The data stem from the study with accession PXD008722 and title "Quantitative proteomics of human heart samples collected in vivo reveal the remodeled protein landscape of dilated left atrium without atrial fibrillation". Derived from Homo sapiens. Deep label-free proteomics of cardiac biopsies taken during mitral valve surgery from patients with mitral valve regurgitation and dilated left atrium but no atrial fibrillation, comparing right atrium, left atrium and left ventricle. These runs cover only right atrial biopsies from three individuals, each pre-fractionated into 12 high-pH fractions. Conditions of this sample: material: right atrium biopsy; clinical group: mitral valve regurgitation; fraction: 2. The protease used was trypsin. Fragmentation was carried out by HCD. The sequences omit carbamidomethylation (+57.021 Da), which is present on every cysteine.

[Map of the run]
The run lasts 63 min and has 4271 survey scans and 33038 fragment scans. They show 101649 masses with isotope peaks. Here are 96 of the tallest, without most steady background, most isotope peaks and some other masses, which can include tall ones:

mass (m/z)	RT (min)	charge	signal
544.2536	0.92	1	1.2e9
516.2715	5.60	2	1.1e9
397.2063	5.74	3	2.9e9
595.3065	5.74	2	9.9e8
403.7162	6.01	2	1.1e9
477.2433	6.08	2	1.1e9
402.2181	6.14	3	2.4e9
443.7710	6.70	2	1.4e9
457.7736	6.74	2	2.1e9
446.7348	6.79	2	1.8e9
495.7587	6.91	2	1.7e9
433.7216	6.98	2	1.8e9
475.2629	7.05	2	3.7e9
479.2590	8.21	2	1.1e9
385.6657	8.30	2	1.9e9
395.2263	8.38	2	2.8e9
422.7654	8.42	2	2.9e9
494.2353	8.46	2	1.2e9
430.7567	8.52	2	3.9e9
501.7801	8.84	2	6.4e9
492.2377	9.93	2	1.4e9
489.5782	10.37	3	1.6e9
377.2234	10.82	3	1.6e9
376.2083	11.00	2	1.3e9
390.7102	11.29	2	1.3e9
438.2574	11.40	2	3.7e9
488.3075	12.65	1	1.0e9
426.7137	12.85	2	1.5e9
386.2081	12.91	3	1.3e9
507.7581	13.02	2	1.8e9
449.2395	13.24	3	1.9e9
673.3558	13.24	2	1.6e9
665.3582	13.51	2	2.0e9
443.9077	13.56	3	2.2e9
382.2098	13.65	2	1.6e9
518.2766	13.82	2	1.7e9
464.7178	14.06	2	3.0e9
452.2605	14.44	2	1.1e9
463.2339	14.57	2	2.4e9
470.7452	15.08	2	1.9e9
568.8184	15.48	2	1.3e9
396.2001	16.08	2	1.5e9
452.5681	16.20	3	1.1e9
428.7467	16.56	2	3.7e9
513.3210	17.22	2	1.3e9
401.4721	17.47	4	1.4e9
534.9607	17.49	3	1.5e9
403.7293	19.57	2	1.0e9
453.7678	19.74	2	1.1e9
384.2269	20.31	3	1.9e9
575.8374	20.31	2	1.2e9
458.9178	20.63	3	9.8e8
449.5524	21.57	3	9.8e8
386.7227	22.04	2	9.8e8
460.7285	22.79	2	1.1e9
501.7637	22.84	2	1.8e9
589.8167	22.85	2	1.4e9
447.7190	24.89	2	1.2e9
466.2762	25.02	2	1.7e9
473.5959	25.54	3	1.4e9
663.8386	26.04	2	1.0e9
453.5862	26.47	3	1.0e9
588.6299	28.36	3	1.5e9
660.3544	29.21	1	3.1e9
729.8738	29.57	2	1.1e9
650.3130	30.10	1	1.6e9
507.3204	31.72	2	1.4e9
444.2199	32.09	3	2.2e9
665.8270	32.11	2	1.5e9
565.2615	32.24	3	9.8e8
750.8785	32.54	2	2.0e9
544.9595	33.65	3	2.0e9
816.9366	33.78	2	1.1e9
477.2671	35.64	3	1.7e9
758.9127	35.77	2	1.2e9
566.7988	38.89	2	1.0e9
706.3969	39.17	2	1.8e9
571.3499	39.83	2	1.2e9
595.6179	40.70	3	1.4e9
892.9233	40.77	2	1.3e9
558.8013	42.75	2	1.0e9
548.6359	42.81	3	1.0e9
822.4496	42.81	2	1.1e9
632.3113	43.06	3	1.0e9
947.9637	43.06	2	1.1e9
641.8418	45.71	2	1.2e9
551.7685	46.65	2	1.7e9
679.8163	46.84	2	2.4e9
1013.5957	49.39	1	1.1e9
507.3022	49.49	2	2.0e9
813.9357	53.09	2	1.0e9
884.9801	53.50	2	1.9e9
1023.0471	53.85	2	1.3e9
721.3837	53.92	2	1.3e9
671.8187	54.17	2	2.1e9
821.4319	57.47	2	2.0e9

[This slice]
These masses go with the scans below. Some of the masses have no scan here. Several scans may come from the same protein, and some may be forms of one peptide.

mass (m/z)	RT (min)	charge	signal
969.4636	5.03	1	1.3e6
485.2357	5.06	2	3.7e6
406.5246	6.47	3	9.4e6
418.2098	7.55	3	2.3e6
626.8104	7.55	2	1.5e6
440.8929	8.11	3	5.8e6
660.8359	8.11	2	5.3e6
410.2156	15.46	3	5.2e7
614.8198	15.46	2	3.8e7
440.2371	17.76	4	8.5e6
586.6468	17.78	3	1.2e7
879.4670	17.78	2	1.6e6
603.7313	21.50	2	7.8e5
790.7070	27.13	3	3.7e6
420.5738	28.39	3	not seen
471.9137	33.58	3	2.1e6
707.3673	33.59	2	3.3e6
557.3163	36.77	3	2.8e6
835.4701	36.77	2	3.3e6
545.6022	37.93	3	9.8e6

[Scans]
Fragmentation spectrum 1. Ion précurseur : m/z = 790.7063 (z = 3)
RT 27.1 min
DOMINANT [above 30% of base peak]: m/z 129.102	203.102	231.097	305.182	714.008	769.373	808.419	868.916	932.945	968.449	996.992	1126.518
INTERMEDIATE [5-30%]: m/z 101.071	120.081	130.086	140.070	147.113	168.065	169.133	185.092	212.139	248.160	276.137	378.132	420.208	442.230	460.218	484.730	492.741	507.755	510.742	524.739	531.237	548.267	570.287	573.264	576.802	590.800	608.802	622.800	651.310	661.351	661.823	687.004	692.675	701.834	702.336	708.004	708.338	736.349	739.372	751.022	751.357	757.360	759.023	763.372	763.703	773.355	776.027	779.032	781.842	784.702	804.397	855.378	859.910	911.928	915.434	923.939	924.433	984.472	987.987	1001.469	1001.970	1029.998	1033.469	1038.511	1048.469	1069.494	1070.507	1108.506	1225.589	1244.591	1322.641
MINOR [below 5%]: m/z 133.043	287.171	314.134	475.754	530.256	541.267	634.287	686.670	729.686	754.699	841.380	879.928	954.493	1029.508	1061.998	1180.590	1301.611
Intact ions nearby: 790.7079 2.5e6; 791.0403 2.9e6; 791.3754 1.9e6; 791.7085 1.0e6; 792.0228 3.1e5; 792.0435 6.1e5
Sequences that fit:
  TEM[Oxidation]KQEREPVGTCFLQDGTK (very strong)
Ions assigned: 101.071 [immonium Q] | 120.081 [immonium F] | 129.102 [y1-H2O] | 130.086 [y1-NH3] | 133.043 [immonium C(cam)] | 147.113 [y1] | 203.102 [a2] | 231.097 [b2] | 248.160 [y2] | 276.137 [int(M[Oxidation]K)] | 287.171 [y3-H2O] | 305.182 [y3] | 314.134 [b3-CH4SO] | 378.132 [b3] | 420.208 [y4] | 442.230 [b4-CH4SO] | 460.218 [b7++] | 484.730 [y8++] | 524.739 [b8++] | 530.256 [y5-H2O] | 531.237 [y5-NH3] | 548.267 [y5] | 570.287 [b5-CH4SO] | 573.264 [b9++] | 622.800 [b10++] | 634.287 [b5] | 651.310 [b11++] | 661.351 [y6] | 661.823 [y12++] | 701.834 [b12++] | 702.336 [b12++ M+1] | 714.008 [y18+++] | 769.373 [precursor-CH4SO+++] | 781.842 [b13++] | 784.702 [precursor-H2O+++] | 804.397 [y14++] | 808.419 [y7] | 855.378 [b14++] | 859.910 [y15-H2O++] | 868.916 [y15++] | 911.928 [b15++] | 923.939 [y16-H2O++] | 924.433 [y16-NH3++] | 932.945 [y16++] | 968.449 [y8] | 984.472 [b8-CH4SO] | 987.987 [y17-H2O++] | 996.992 [y17++] | 1033.469 [b17++] | 1038.511 [y18-CH4SO++] | 1048.469 [b8] | 1069.494 [y9] | 1070.507 [y18++] | 1108.506 [y10-H2O] | 1126.518 [y10] | 1180.590 [b10-CH4SO] | 1225.589 [y11] | 1244.591 [b10] | 1301.611 [b11] | 1322.641 [y12]

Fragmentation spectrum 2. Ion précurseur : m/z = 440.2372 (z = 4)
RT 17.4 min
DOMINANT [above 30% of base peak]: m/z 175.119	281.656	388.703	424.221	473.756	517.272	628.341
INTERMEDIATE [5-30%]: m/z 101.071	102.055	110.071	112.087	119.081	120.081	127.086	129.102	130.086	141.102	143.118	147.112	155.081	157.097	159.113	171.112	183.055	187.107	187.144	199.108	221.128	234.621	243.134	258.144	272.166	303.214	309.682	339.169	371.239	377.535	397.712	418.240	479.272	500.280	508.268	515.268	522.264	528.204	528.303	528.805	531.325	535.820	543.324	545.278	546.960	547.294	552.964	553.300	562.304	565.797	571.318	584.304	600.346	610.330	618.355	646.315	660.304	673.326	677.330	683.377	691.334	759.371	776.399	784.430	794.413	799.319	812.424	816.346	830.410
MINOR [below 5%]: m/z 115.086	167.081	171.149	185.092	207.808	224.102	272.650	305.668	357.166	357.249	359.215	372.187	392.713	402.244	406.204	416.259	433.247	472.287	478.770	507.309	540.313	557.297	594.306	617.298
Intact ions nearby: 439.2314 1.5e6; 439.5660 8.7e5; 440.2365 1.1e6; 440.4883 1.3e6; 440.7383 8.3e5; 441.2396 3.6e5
Sequences that fit:
  TLREAGPSVAVDSSGRR (very strong)
Ions assigned: 102.055 [immonium E] | 112.087 [immonium R-NH3] | 127.086 [int(GP-CO)] | 130.086 [y3+++] | 143.118 [int(VA-CO)] | 155.081 [int(GP)] | 157.097 [int(PS-CO)] | 159.113 [int(SV-CO)] | 167.081 [int(PS-H2O)] | 171.112 [int(VA)] | 175.119 [y1] | 185.092 [int(PS)] | 187.107 [int(SV)] | 187.144 [a2] | 258.144 [int(SVA)] | 272.650 [y5-H2O++] | 281.656 [y5++] | 305.668 [b6-H2O++] | 339.169 [y6++] | 371.239 [b3] | 377.535 [y11+++] | 388.703 [y7++] | 397.712 [b8-H2O++] | 424.221 [y8++] | 472.287 [a4] | 473.756 [y9++] | 500.280 [b4] | 508.268 [y10-H2O++] | 515.268 [y15+++] | 517.272 [y10++] | 543.324 [a5] | 545.278 [y5-NH3] | 552.964 [y16+++] | 553.300 [y16+++ M+1] | 562.304 [y5] | 565.797 [y11++] | 571.318 [b5] | 594.306 [y12++] | 600.346 [a6] | 610.330 [b6-H2O] | 628.341 [b6] | 660.304 [y6-NH3] | 677.330 [y6] | 759.371 [y7-NH3] | 776.399 [y7] | 784.430 [a8] | 794.413 [b8-H2O] | 812.424 [b8] | 830.410 [y8-NH3]

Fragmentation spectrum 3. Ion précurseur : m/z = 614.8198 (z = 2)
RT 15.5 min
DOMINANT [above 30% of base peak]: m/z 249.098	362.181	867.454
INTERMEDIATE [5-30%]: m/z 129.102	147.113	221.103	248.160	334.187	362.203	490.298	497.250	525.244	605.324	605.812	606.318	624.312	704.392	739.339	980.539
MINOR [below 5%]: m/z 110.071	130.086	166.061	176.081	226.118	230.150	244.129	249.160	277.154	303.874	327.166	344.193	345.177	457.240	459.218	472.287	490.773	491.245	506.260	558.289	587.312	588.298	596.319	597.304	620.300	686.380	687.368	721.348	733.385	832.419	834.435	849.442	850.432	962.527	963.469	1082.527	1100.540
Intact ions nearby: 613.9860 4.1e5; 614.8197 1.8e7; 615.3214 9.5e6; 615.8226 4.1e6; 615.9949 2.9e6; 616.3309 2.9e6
Sequences that fit:
  [Gln->pyro-Glu]-QHLYVDKNTK (very strong)
Ions assigned: 110.071 [immonium H] | 129.102 [y1-H2O] | 130.086 [y1-NH3] | 147.113 [y1] | 221.103 [a2] | 230.150 [y2-H2O] | 244.129 [int(DK)] | 248.160 [y2] | 249.098 [b2] | 249.160 [int(LY-CO)] | 277.154 [int(LY)] | 334.187 [a3] | 344.193 [y3-H2O] | 345.177 [y3-NH3] | 362.181 [b3] | 362.203 [y3] | 457.240 [int(VDKN)] | 459.218 [int(DKNT)] | 472.287 [y4-H2O] | 490.298 [y4] | 490.773 [y8++] | 491.245 [b8++] | 497.250 [a4] | 506.260 [int(YVDK)] | 525.244 [b4] | 587.312 [y5-H2O] | 588.298 [y5-NH3] | 596.319 [a5] | 605.324 [y5] | 605.812 [precursor-H2O++] | 606.318 [precursor-H2O++ M+1] | 624.312 [b5] | 686.380 [y6-H2O] | 687.368 [y6-NH3] | 704.392 [y6] | 739.339 [b6] | 849.442 [y7-H2O] | 850.432 [y7-NH3] | 867.454 [y7] | 962.527 [y8-H2O] | 963.469 [b8-H2O] | 980.539 [y8] | 1082.527 [b9]

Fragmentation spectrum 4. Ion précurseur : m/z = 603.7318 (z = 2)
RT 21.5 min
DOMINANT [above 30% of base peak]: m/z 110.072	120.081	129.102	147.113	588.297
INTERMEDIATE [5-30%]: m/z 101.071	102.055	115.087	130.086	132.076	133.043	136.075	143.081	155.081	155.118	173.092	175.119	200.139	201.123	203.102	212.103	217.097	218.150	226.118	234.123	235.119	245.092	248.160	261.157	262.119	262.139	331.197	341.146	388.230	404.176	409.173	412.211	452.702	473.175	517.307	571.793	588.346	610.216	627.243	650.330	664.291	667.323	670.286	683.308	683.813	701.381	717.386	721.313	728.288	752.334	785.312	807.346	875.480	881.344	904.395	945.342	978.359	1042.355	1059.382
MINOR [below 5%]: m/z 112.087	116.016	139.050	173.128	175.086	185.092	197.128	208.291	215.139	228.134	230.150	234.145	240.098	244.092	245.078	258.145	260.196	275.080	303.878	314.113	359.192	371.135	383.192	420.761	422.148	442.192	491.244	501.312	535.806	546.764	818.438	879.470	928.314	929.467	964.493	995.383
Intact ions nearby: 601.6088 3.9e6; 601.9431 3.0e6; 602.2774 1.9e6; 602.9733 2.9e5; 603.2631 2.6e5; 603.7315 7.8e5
Sequences that fit:
  FNCGTW[Dioxidation]M[Oxidation]DK (strong)
Ions assigned: 120.081 [immonium F] | 129.102 [y1-H2O] | 130.086 [y1-NH3] | 133.043 [immonium C(cam)] | 147.113 [y1] | 234.123 [a2] | 245.092 [b2-NH3] | 262.119 [b2] | 262.139 [y2] | 409.173 [y3] | 422.148 [b3] | 473.175 [y7++] | 610.216 [y4-NH3] | 627.243 [y4] | 664.291 [y5-CH4SO] | 721.313 [y6-CH4SO] | 728.288 [y5] | 785.312 [y6] | 881.344 [y7-CH4SO] | 945.342 [y7] | 995.383 [y8-CH4SO] | 1059.382 [y8]

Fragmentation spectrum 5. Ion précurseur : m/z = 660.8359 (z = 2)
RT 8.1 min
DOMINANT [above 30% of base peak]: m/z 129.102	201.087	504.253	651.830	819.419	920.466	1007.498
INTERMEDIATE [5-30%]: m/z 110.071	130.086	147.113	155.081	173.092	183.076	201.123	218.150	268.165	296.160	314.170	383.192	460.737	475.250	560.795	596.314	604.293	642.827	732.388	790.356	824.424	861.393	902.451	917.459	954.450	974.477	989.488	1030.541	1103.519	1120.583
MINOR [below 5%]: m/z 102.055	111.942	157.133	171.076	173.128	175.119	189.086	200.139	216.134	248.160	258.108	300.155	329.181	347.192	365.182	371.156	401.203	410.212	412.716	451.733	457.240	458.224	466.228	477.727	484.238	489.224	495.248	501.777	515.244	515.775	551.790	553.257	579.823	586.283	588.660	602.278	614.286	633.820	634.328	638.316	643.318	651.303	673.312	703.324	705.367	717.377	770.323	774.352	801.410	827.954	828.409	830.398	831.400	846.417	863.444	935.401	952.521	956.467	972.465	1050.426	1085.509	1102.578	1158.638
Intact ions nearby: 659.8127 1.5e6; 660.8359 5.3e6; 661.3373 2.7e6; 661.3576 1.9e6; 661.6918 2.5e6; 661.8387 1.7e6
Sequences that fit:
  EAISTSKEQEAK (very strong)
Ions assigned: 102.055 [a1] | 129.102 [y1-H2O] | 130.086 [y1-NH3] | 147.113 [y1] | 171.076 [int(ST-H2O)] | 173.092 [a2] | 183.076 [b2-H2O] | 189.086 [int(ST)] | 200.139 [y2-H2O] | 201.087 [b2] | 201.123 [y2-NH3] | 216.134 [int(SK)] | 218.150 [y2] | 258.108 [int(EQ)] | 296.160 [b3-H2O] | 314.170 [b3] | 329.181 [y3-H2O] | 347.192 [y3] | 383.192 [b4-H2O] | 401.203 [b4] | 410.212 [y7++] | 451.733 [y8-H2O++] | 457.240 [y4-H2O] | 458.224 [y4-NH3] | 460.737 [y8++] | 475.250 [y4] | 484.238 [b5-H2O] | 495.248 [y9-H2O++] | 504.253 [y9++] | 515.244 [int(KEQE)] | 551.790 [y10-H2O++] | 560.795 [y10++] | 586.283 [y5-H2O] | 596.314 [y11++] | 604.293 [y5] | 651.830 [precursor-H2O++] | 717.377 [b7] | 732.388 [y6] | 801.410 [y7-H2O] | 819.419 [y7] | 828.409 [b8-H2O] | 846.417 [b8] | 902.451 [y8-H2O] | 920.466 [y8] | 956.467 [b9-H2O] | 974.477 [b9] | 989.488 [y9-H2O] | 1007.498 [y9] | 1085.509 [b10-H2O] | 1102.578 [y10-H2O] | 1103.519 [b10] | 1120.583 [y10]

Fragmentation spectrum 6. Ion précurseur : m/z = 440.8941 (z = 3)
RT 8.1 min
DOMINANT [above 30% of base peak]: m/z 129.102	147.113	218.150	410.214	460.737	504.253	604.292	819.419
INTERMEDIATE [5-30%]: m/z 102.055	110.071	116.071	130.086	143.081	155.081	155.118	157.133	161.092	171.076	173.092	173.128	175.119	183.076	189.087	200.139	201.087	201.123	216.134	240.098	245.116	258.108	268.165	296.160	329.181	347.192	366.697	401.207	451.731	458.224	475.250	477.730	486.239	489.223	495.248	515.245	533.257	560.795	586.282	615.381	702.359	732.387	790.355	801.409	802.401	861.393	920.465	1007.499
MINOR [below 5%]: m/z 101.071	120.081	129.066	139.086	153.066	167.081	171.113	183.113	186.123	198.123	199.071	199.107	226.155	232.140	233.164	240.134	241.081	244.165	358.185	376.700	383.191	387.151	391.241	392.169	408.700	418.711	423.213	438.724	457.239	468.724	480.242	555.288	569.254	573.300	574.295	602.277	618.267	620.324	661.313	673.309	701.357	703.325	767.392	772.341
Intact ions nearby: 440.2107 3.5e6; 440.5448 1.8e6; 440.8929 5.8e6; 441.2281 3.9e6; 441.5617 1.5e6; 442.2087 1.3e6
Same neutral mass as scan 5, at another charge and at about the same time. Recurring here: scan 5's y6, y7, y7++, y8, y8++, y9, y9++ and y10++.
Sequences that fit:
  EAISTSKEQEAK (very strong)
Ions assigned: 101.071 [immonium Q] | 102.055 [a1] | 129.102 [y1-H2O] | 130.086 [y1-NH3] | 147.113 [y1] | 161.092 [int(ST-CO)] | 171.076 [int(ST-H2O)] | 173.092 [a2] | 183.076 [b2-H2O] | 189.087 [int(ST)] | 198.123 [int(SK-H2O)] | 200.139 [y2-H2O] | 201.087 [b2] | 201.123 [y2-NH3] | 216.134 [int(SK)] | 218.150 [y2] | 240.098 [int(EQ-H2O)] | 258.108 [int(EQ)] | 296.160 [b3-H2O] | 329.181 [y3-H2O] | 347.192 [y3] | 358.185 [y6-NH3++] | 366.697 [y6++] | 383.191 [b4-H2O] | 387.151 [int(EQE)] | 410.214 [y7++] | 451.731 [y8-H2O++] | 457.239 [y4-H2O] | 458.224 [y4-NH3] | 460.737 [y8++] | 475.250 [y4] | 495.248 [y9-H2O++] | 504.253 [y9++] | 515.245 [int(KEQE)] | 560.795 [y10++] | 586.282 [y5-H2O] | 604.292 [y5] | 732.387 [y6] | 801.409 [y7-H2O] | 819.419 [y7] | 920.465 [y8] | 1007.499 [y9]

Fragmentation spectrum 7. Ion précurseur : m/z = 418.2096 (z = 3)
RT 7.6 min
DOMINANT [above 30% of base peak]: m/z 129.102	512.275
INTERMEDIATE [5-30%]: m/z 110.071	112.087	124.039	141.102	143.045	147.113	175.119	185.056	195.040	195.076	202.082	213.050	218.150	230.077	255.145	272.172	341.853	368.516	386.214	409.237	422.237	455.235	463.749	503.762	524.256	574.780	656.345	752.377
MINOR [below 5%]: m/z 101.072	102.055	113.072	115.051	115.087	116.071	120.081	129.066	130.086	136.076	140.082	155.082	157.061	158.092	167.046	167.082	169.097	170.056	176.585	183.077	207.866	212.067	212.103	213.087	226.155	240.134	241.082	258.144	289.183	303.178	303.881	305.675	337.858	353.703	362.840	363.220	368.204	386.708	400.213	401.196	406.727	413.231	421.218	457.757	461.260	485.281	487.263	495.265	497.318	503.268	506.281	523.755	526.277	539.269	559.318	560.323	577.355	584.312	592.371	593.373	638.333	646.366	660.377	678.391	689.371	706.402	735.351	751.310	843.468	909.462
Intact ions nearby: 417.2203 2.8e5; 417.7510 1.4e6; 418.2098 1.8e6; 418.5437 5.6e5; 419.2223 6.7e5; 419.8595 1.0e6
Sequences that fit:
  DNPNRGNVNPR (very strong)
Ions assigned: 112.087 [immonium R-NH3] | 158.092 [y1-NH3] | 175.119 [y1] | 202.082 [a2] | 212.067 [b2-H2O] | 212.103 [int(NP)] | 213.050 [b2-NH3] | 230.077 [b2] | 255.145 [y2-NH3] | 272.172 [y2] | 341.853 [y9+++] | 368.204 [y3-H2O] | 386.214 [y3] | 406.727 [y7++] | 455.235 [y8-NH3++] | 463.749 [y8++] | 485.281 [y4] | 503.762 [y9-NH3++] | 512.275 [y9++] | 539.269 [int(PNRGN)] | 638.333 [int(PNRGNV)] | 656.345 [y6] | 751.310 [b7-NH3] | 909.462 [y8-NH3]

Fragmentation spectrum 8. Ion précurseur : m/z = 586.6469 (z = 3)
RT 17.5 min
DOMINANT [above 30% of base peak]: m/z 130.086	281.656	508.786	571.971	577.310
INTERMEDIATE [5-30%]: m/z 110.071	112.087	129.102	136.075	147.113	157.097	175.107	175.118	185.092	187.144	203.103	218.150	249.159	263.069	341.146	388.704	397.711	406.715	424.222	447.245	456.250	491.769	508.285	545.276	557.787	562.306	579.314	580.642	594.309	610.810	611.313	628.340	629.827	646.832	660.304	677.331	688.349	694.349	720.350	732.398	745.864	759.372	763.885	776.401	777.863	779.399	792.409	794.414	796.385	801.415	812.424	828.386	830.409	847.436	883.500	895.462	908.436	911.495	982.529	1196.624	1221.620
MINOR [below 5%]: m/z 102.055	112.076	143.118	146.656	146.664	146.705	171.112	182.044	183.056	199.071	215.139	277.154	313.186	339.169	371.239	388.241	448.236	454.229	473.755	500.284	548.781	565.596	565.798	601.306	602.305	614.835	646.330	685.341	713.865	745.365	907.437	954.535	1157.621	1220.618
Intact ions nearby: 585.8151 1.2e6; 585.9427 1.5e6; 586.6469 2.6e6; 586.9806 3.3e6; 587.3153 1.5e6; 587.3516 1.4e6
The same neutral mass as scan 2, at another charge and at about the same time. Shared peaks include that scan's y6, y6++, y7, y7++, y8++, y9++, y11++ and y12++.
Sequences that fit:
  TLREAGPSVAVDSSGRR (very strong)
Ions assigned: 102.055 [immonium E] | 112.087 [immonium R-NH3] | 143.118 [int(VA-CO)] | 157.097 [int(PS-CO)] | 171.112 [int(VA)] | 175.118 [y1] | 185.092 [int(PS)] | 187.144 [a2] | 215.139 [b2] | 277.154 [b5-H2O++] | 281.656 [y5++] | 339.169 [y6++] | 371.239 [b3] | 388.241 [y3] | 388.704 [y7++] | 397.711 [b8-H2O++] | 406.715 [b8++] | 424.222 [y8++] | 447.245 [b9-H2O++] | 456.250 [b9++] | 473.755 [y9++] | 491.769 [b10++] | 500.284 [b4] | 545.276 [y5-NH3] | 562.306 [y5] | 565.798 [y11++] | 580.642 [precursor-H2O+++] | 594.309 [y12++] | 611.313 [b6-NH3] | 628.340 [b6] | 629.827 [y13++] | 660.304 [y6-NH3] | 677.331 [y6] | 685.341 [y14-H2O++] | 694.349 [y14++] | 759.372 [y7-NH3] | 763.885 [y15-NH3++] | 776.401 [y7] | 792.409 [b16++] | 794.414 [b8-H2O] | 812.424 [b8] | 830.409 [y8-NH3] | 847.436 [y8] | 883.500 [a9] | 911.495 [b9] | 954.535 [a10] | 982.529 [b10] | 1196.624 [b12]

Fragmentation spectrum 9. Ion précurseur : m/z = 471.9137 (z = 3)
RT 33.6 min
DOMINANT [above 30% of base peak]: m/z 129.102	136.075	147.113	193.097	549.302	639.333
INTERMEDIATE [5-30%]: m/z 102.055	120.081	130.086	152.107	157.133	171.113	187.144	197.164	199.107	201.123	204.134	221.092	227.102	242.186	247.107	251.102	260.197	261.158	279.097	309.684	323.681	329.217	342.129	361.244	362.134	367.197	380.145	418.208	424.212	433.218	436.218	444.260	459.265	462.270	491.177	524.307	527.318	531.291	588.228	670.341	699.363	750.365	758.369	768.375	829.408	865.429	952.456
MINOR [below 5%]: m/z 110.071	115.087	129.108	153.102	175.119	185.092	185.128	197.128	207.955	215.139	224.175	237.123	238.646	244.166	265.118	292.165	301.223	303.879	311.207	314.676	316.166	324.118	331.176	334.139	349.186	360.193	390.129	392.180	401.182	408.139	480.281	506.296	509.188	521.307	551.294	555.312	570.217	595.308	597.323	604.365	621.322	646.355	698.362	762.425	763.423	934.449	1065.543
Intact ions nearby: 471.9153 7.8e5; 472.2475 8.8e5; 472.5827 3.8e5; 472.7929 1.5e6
Sequences that fit:
  GYKLSPEDYTLK (very strong)
Ions assigned: 102.055 [immonium E] | 129.102 [y1-H2O] | 130.086 [y1-NH3] | 136.075 [immonium Y] | 147.113 [y1] | 185.092 [int(SP)] | 187.144 [int(TL-CO)] | 193.097 [a2] | 197.128 [int(TL-H2O)] | 199.107 [int(PE-CO)] | 201.123 [int(LS)] | 215.139 [int(TL)] | 221.092 [b2] | 227.102 [int(PE)] | 237.123 [int(YT-CO)] | 242.186 [y2-H2O] | 247.107 [int(YT-H2O)] | 251.102 [int(DY-CO)] | 260.197 [y2] | 265.118 [int(YT)] | 279.097 [int(DY)] | 292.165 [int(YK)] | 311.207 [int(KLS-H2O)] | 314.676 [b6-H2O++] | 323.681 [b6++] | 324.118 [int(PED-H2O)] | 329.217 [int(KLS)] | 331.176 [b3-H2O] | 342.129 [int(PED)] | 349.186 [b3] | 361.244 [y3] | 362.134 [int(DYT-H2O)] | 380.145 [int(DYT)] | 390.129 [int(EDY-H2O)] | 408.139 [int(EDY)] | 424.212 [y7-H2O++] | 433.218 [y7++] | 444.260 [b4-H2O] | 462.270 [b4] | 506.296 [y4-H2O] | 509.188 [int(EDYT)] | 521.307 [a5] | 524.307 [y4] | 531.291 [b5-H2O] | 549.302 [b5] | 597.323 [y10++] | 621.322 [y5-H2O] | 639.333 [y5] | 646.355 [b6] | 670.341 [y11-NH3++] | 750.365 [y6-H2O] | 758.369 [b7-NH3] | 768.375 [y6] | 865.429 [y7] | 934.449 [y8-H2O] | 952.456 [y8] | 1065.543 [y9]

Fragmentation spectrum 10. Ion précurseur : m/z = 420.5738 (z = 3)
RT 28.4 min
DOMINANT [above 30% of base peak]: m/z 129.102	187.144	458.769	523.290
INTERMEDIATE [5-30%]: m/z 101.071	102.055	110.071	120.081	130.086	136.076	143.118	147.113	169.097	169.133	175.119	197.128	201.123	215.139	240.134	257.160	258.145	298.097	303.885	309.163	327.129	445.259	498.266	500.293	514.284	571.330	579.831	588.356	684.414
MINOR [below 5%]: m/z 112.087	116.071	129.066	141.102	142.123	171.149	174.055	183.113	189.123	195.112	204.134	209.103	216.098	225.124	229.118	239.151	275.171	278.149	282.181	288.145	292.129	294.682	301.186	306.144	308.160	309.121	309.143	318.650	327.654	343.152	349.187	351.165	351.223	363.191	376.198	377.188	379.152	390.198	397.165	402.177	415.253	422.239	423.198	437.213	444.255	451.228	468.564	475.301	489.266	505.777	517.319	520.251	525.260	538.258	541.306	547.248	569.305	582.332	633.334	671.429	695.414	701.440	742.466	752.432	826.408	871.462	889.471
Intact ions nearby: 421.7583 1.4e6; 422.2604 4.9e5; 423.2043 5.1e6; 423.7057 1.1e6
Sequences that fit:
  TLESQLASVRR (very strong)
Ions assigned: 101.071 [immonium Q] | 102.055 [immonium E] | 112.087 [immonium R-NH3] | 175.119 [y1] | 187.144 [a2] | 197.128 [b2-H2O] | 215.139 [b2] | 216.098 [int(SQ)] | 240.134 [int(ASV-H2O)] | 258.145 [int(ASV)] | 294.682 [y5++] | 351.223 [y6++] | 415.253 [y7++] | 458.769 [y8++] | 500.293 [y4-NH3] | 514.284 [y9-H2O++] | 517.319 [y4] | 523.290 [y9++] | 571.330 [y5-NH3] | 579.831 [y10++] | 588.356 [y5] | 684.414 [y6-NH3] | 701.440 [y6]

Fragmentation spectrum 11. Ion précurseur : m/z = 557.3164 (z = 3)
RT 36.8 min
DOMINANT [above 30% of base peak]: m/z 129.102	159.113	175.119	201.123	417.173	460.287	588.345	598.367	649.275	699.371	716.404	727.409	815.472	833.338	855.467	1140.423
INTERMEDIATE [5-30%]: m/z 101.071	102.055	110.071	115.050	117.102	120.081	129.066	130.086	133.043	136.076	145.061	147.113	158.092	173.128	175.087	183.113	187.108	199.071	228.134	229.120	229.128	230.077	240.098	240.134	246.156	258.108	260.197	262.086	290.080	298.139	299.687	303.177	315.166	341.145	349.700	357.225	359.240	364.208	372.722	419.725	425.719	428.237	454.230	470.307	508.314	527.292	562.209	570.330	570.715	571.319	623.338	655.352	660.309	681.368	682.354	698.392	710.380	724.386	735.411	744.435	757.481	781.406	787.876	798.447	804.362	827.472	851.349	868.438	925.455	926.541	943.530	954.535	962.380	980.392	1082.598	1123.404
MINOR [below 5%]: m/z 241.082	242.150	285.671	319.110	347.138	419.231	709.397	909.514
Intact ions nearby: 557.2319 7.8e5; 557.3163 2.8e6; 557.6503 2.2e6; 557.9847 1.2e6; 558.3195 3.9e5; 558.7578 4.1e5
Sequences that fit:
  SLRIQEQVQQTLAR (very strong)
Ions assigned: 101.071 [immonium Q] | 102.055 [immonium E] | 158.092 [y1-NH3] | 173.128 [a2] | 175.119 [y1] | 183.113 [b2-H2O] | 201.123 [b2] | 228.134 [int(QV)] | 229.128 [y2-NH3] | 240.098 [int(QE-H2O)] | 242.150 [int(IQ)] | 246.156 [y2] | 258.108 [int(QE)] | 285.671 [y5-H2O++] | 299.687 [b5++] | 349.700 [y6-H2O++] | 357.225 [b3] | 359.240 [y3] | 364.208 [b6++] | 419.231 [b7-H2O++] | 419.725 [b7-NH3++] | 428.237 [b7++] | 460.287 [y4] | 470.307 [b4] | 527.292 [int(RIQE)] | 570.330 [y5-H2O] | 571.319 [y5-NH3] | 588.345 [y5] | 598.367 [b5] | 698.392 [y6-H2O] | 699.371 [y6-NH3] | 709.397 [b6-H2O] | 710.380 [b6-NH3] | 716.404 [y6] | 727.409 [b6] | 735.411 [y12++] | 798.447 [y7-NH3] | 815.472 [y7] | 827.472 [a7] | 855.467 [b7] | 926.541 [a8] | 943.530 [y8] | 954.535 [b8] | 1082.598 [b9]

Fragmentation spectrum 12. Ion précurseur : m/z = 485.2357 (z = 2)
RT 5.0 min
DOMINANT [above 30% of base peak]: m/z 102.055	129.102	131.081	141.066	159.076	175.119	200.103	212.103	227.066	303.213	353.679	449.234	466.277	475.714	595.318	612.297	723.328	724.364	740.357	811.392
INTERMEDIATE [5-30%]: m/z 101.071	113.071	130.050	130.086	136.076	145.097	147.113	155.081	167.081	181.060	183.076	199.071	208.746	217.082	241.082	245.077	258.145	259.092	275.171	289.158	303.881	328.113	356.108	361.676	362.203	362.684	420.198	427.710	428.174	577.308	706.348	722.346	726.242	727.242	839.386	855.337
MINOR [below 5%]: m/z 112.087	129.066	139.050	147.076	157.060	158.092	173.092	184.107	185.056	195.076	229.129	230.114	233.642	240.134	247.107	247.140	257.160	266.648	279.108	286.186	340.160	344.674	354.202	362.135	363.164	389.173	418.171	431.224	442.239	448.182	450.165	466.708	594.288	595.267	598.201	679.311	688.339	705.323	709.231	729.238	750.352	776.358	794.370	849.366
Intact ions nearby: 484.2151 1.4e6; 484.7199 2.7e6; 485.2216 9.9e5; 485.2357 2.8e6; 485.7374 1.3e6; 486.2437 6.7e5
Sequences that fit:
  GTAQYSSQK (very strong)
Ions assigned: 101.071 [immonium Q] | 129.102 [y1-H2O] | 130.086 [y1-NH3] | 131.081 [a2] | 136.076 [immonium Y] | 141.066 [b2-H2O] | 147.113 [y1] | 159.076 [b2] | 212.103 [b3-H2O] | 230.114 [b3] | 257.160 [y2-H2O] | 258.145 [y2-NH3] | 275.171 [y2] | 340.160 [b4-H2O] | 361.676 [y6-H2O++] | 362.203 [y3] | 363.164 [int(AQY)] | 431.224 [y4-H2O] | 449.234 [y4] | 594.288 [y5-H2O] | 595.267 [y5-NH3] | 612.297 [y5] | 722.346 [y6-H2O] | 723.328 [y6-NH3] | 740.357 [y6] | 794.370 [y7-NH3] | 811.392 [y7]
Probable second peptide in the scan: EDEEYKR [z=2] - 175.119 [y1] | 245.077 [b2] | 303.213 [y2] | 466.277 [y3] | 595.318 [y4] | 724.364 [y5] | 839.386 [y6]

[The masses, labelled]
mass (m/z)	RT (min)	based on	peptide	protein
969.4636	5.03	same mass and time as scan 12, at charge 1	GTAQYSSQK	PKP2
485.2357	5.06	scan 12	GTAQYSSQK	PKP2
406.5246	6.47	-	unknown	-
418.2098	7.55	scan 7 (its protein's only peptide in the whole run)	DNPNRGNVNPR	WASF2 (rests on one peptide)
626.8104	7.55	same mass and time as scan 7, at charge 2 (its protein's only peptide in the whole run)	DNPNRGNVNPR	WASF2 (rests on one peptide)
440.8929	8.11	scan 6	EAISTSKEQEAK	SNAP29
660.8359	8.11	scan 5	EAISTSKEQEAK	SNAP29
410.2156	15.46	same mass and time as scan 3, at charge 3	[Gln->pyro-Glu]-QHLYVDKNTK	SUCLG1
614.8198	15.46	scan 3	[Gln->pyro-Glu]-QHLYVDKNTK	SUCLG1
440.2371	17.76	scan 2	TLREAGPSVAVDSSGRR	PKP2
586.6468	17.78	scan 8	TLREAGPSVAVDSSGRR	PKP2
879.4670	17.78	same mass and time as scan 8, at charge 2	TLREAGPSVAVDSSGRR	PKP2
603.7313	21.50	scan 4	FNCGTW[Dioxidation]M[Oxidation]DK	AGL
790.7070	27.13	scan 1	TEM[Oxidation]KQEREPVGTCFLQDGTK	ITGAV
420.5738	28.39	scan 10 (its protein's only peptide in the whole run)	TLESQLASVRR	CC2D1B (rests on one peptide)
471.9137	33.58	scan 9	GYKLSPEDYTLK	CTSD
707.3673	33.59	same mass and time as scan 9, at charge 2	GYKLSPEDYTLK	CTSD
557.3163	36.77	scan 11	SLRIQEQVQQTLAR	PKP2
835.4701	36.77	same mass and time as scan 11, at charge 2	SLRIQEQVQQTLAR	PKP2
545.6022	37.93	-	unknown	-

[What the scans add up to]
- Scans 2, 8, 11 and 12: 3 peptides of Plakophilin-2 (PKP2, Q99959). These scans cover residues 53-66, 126-134 and 300-316 of its 881 residues.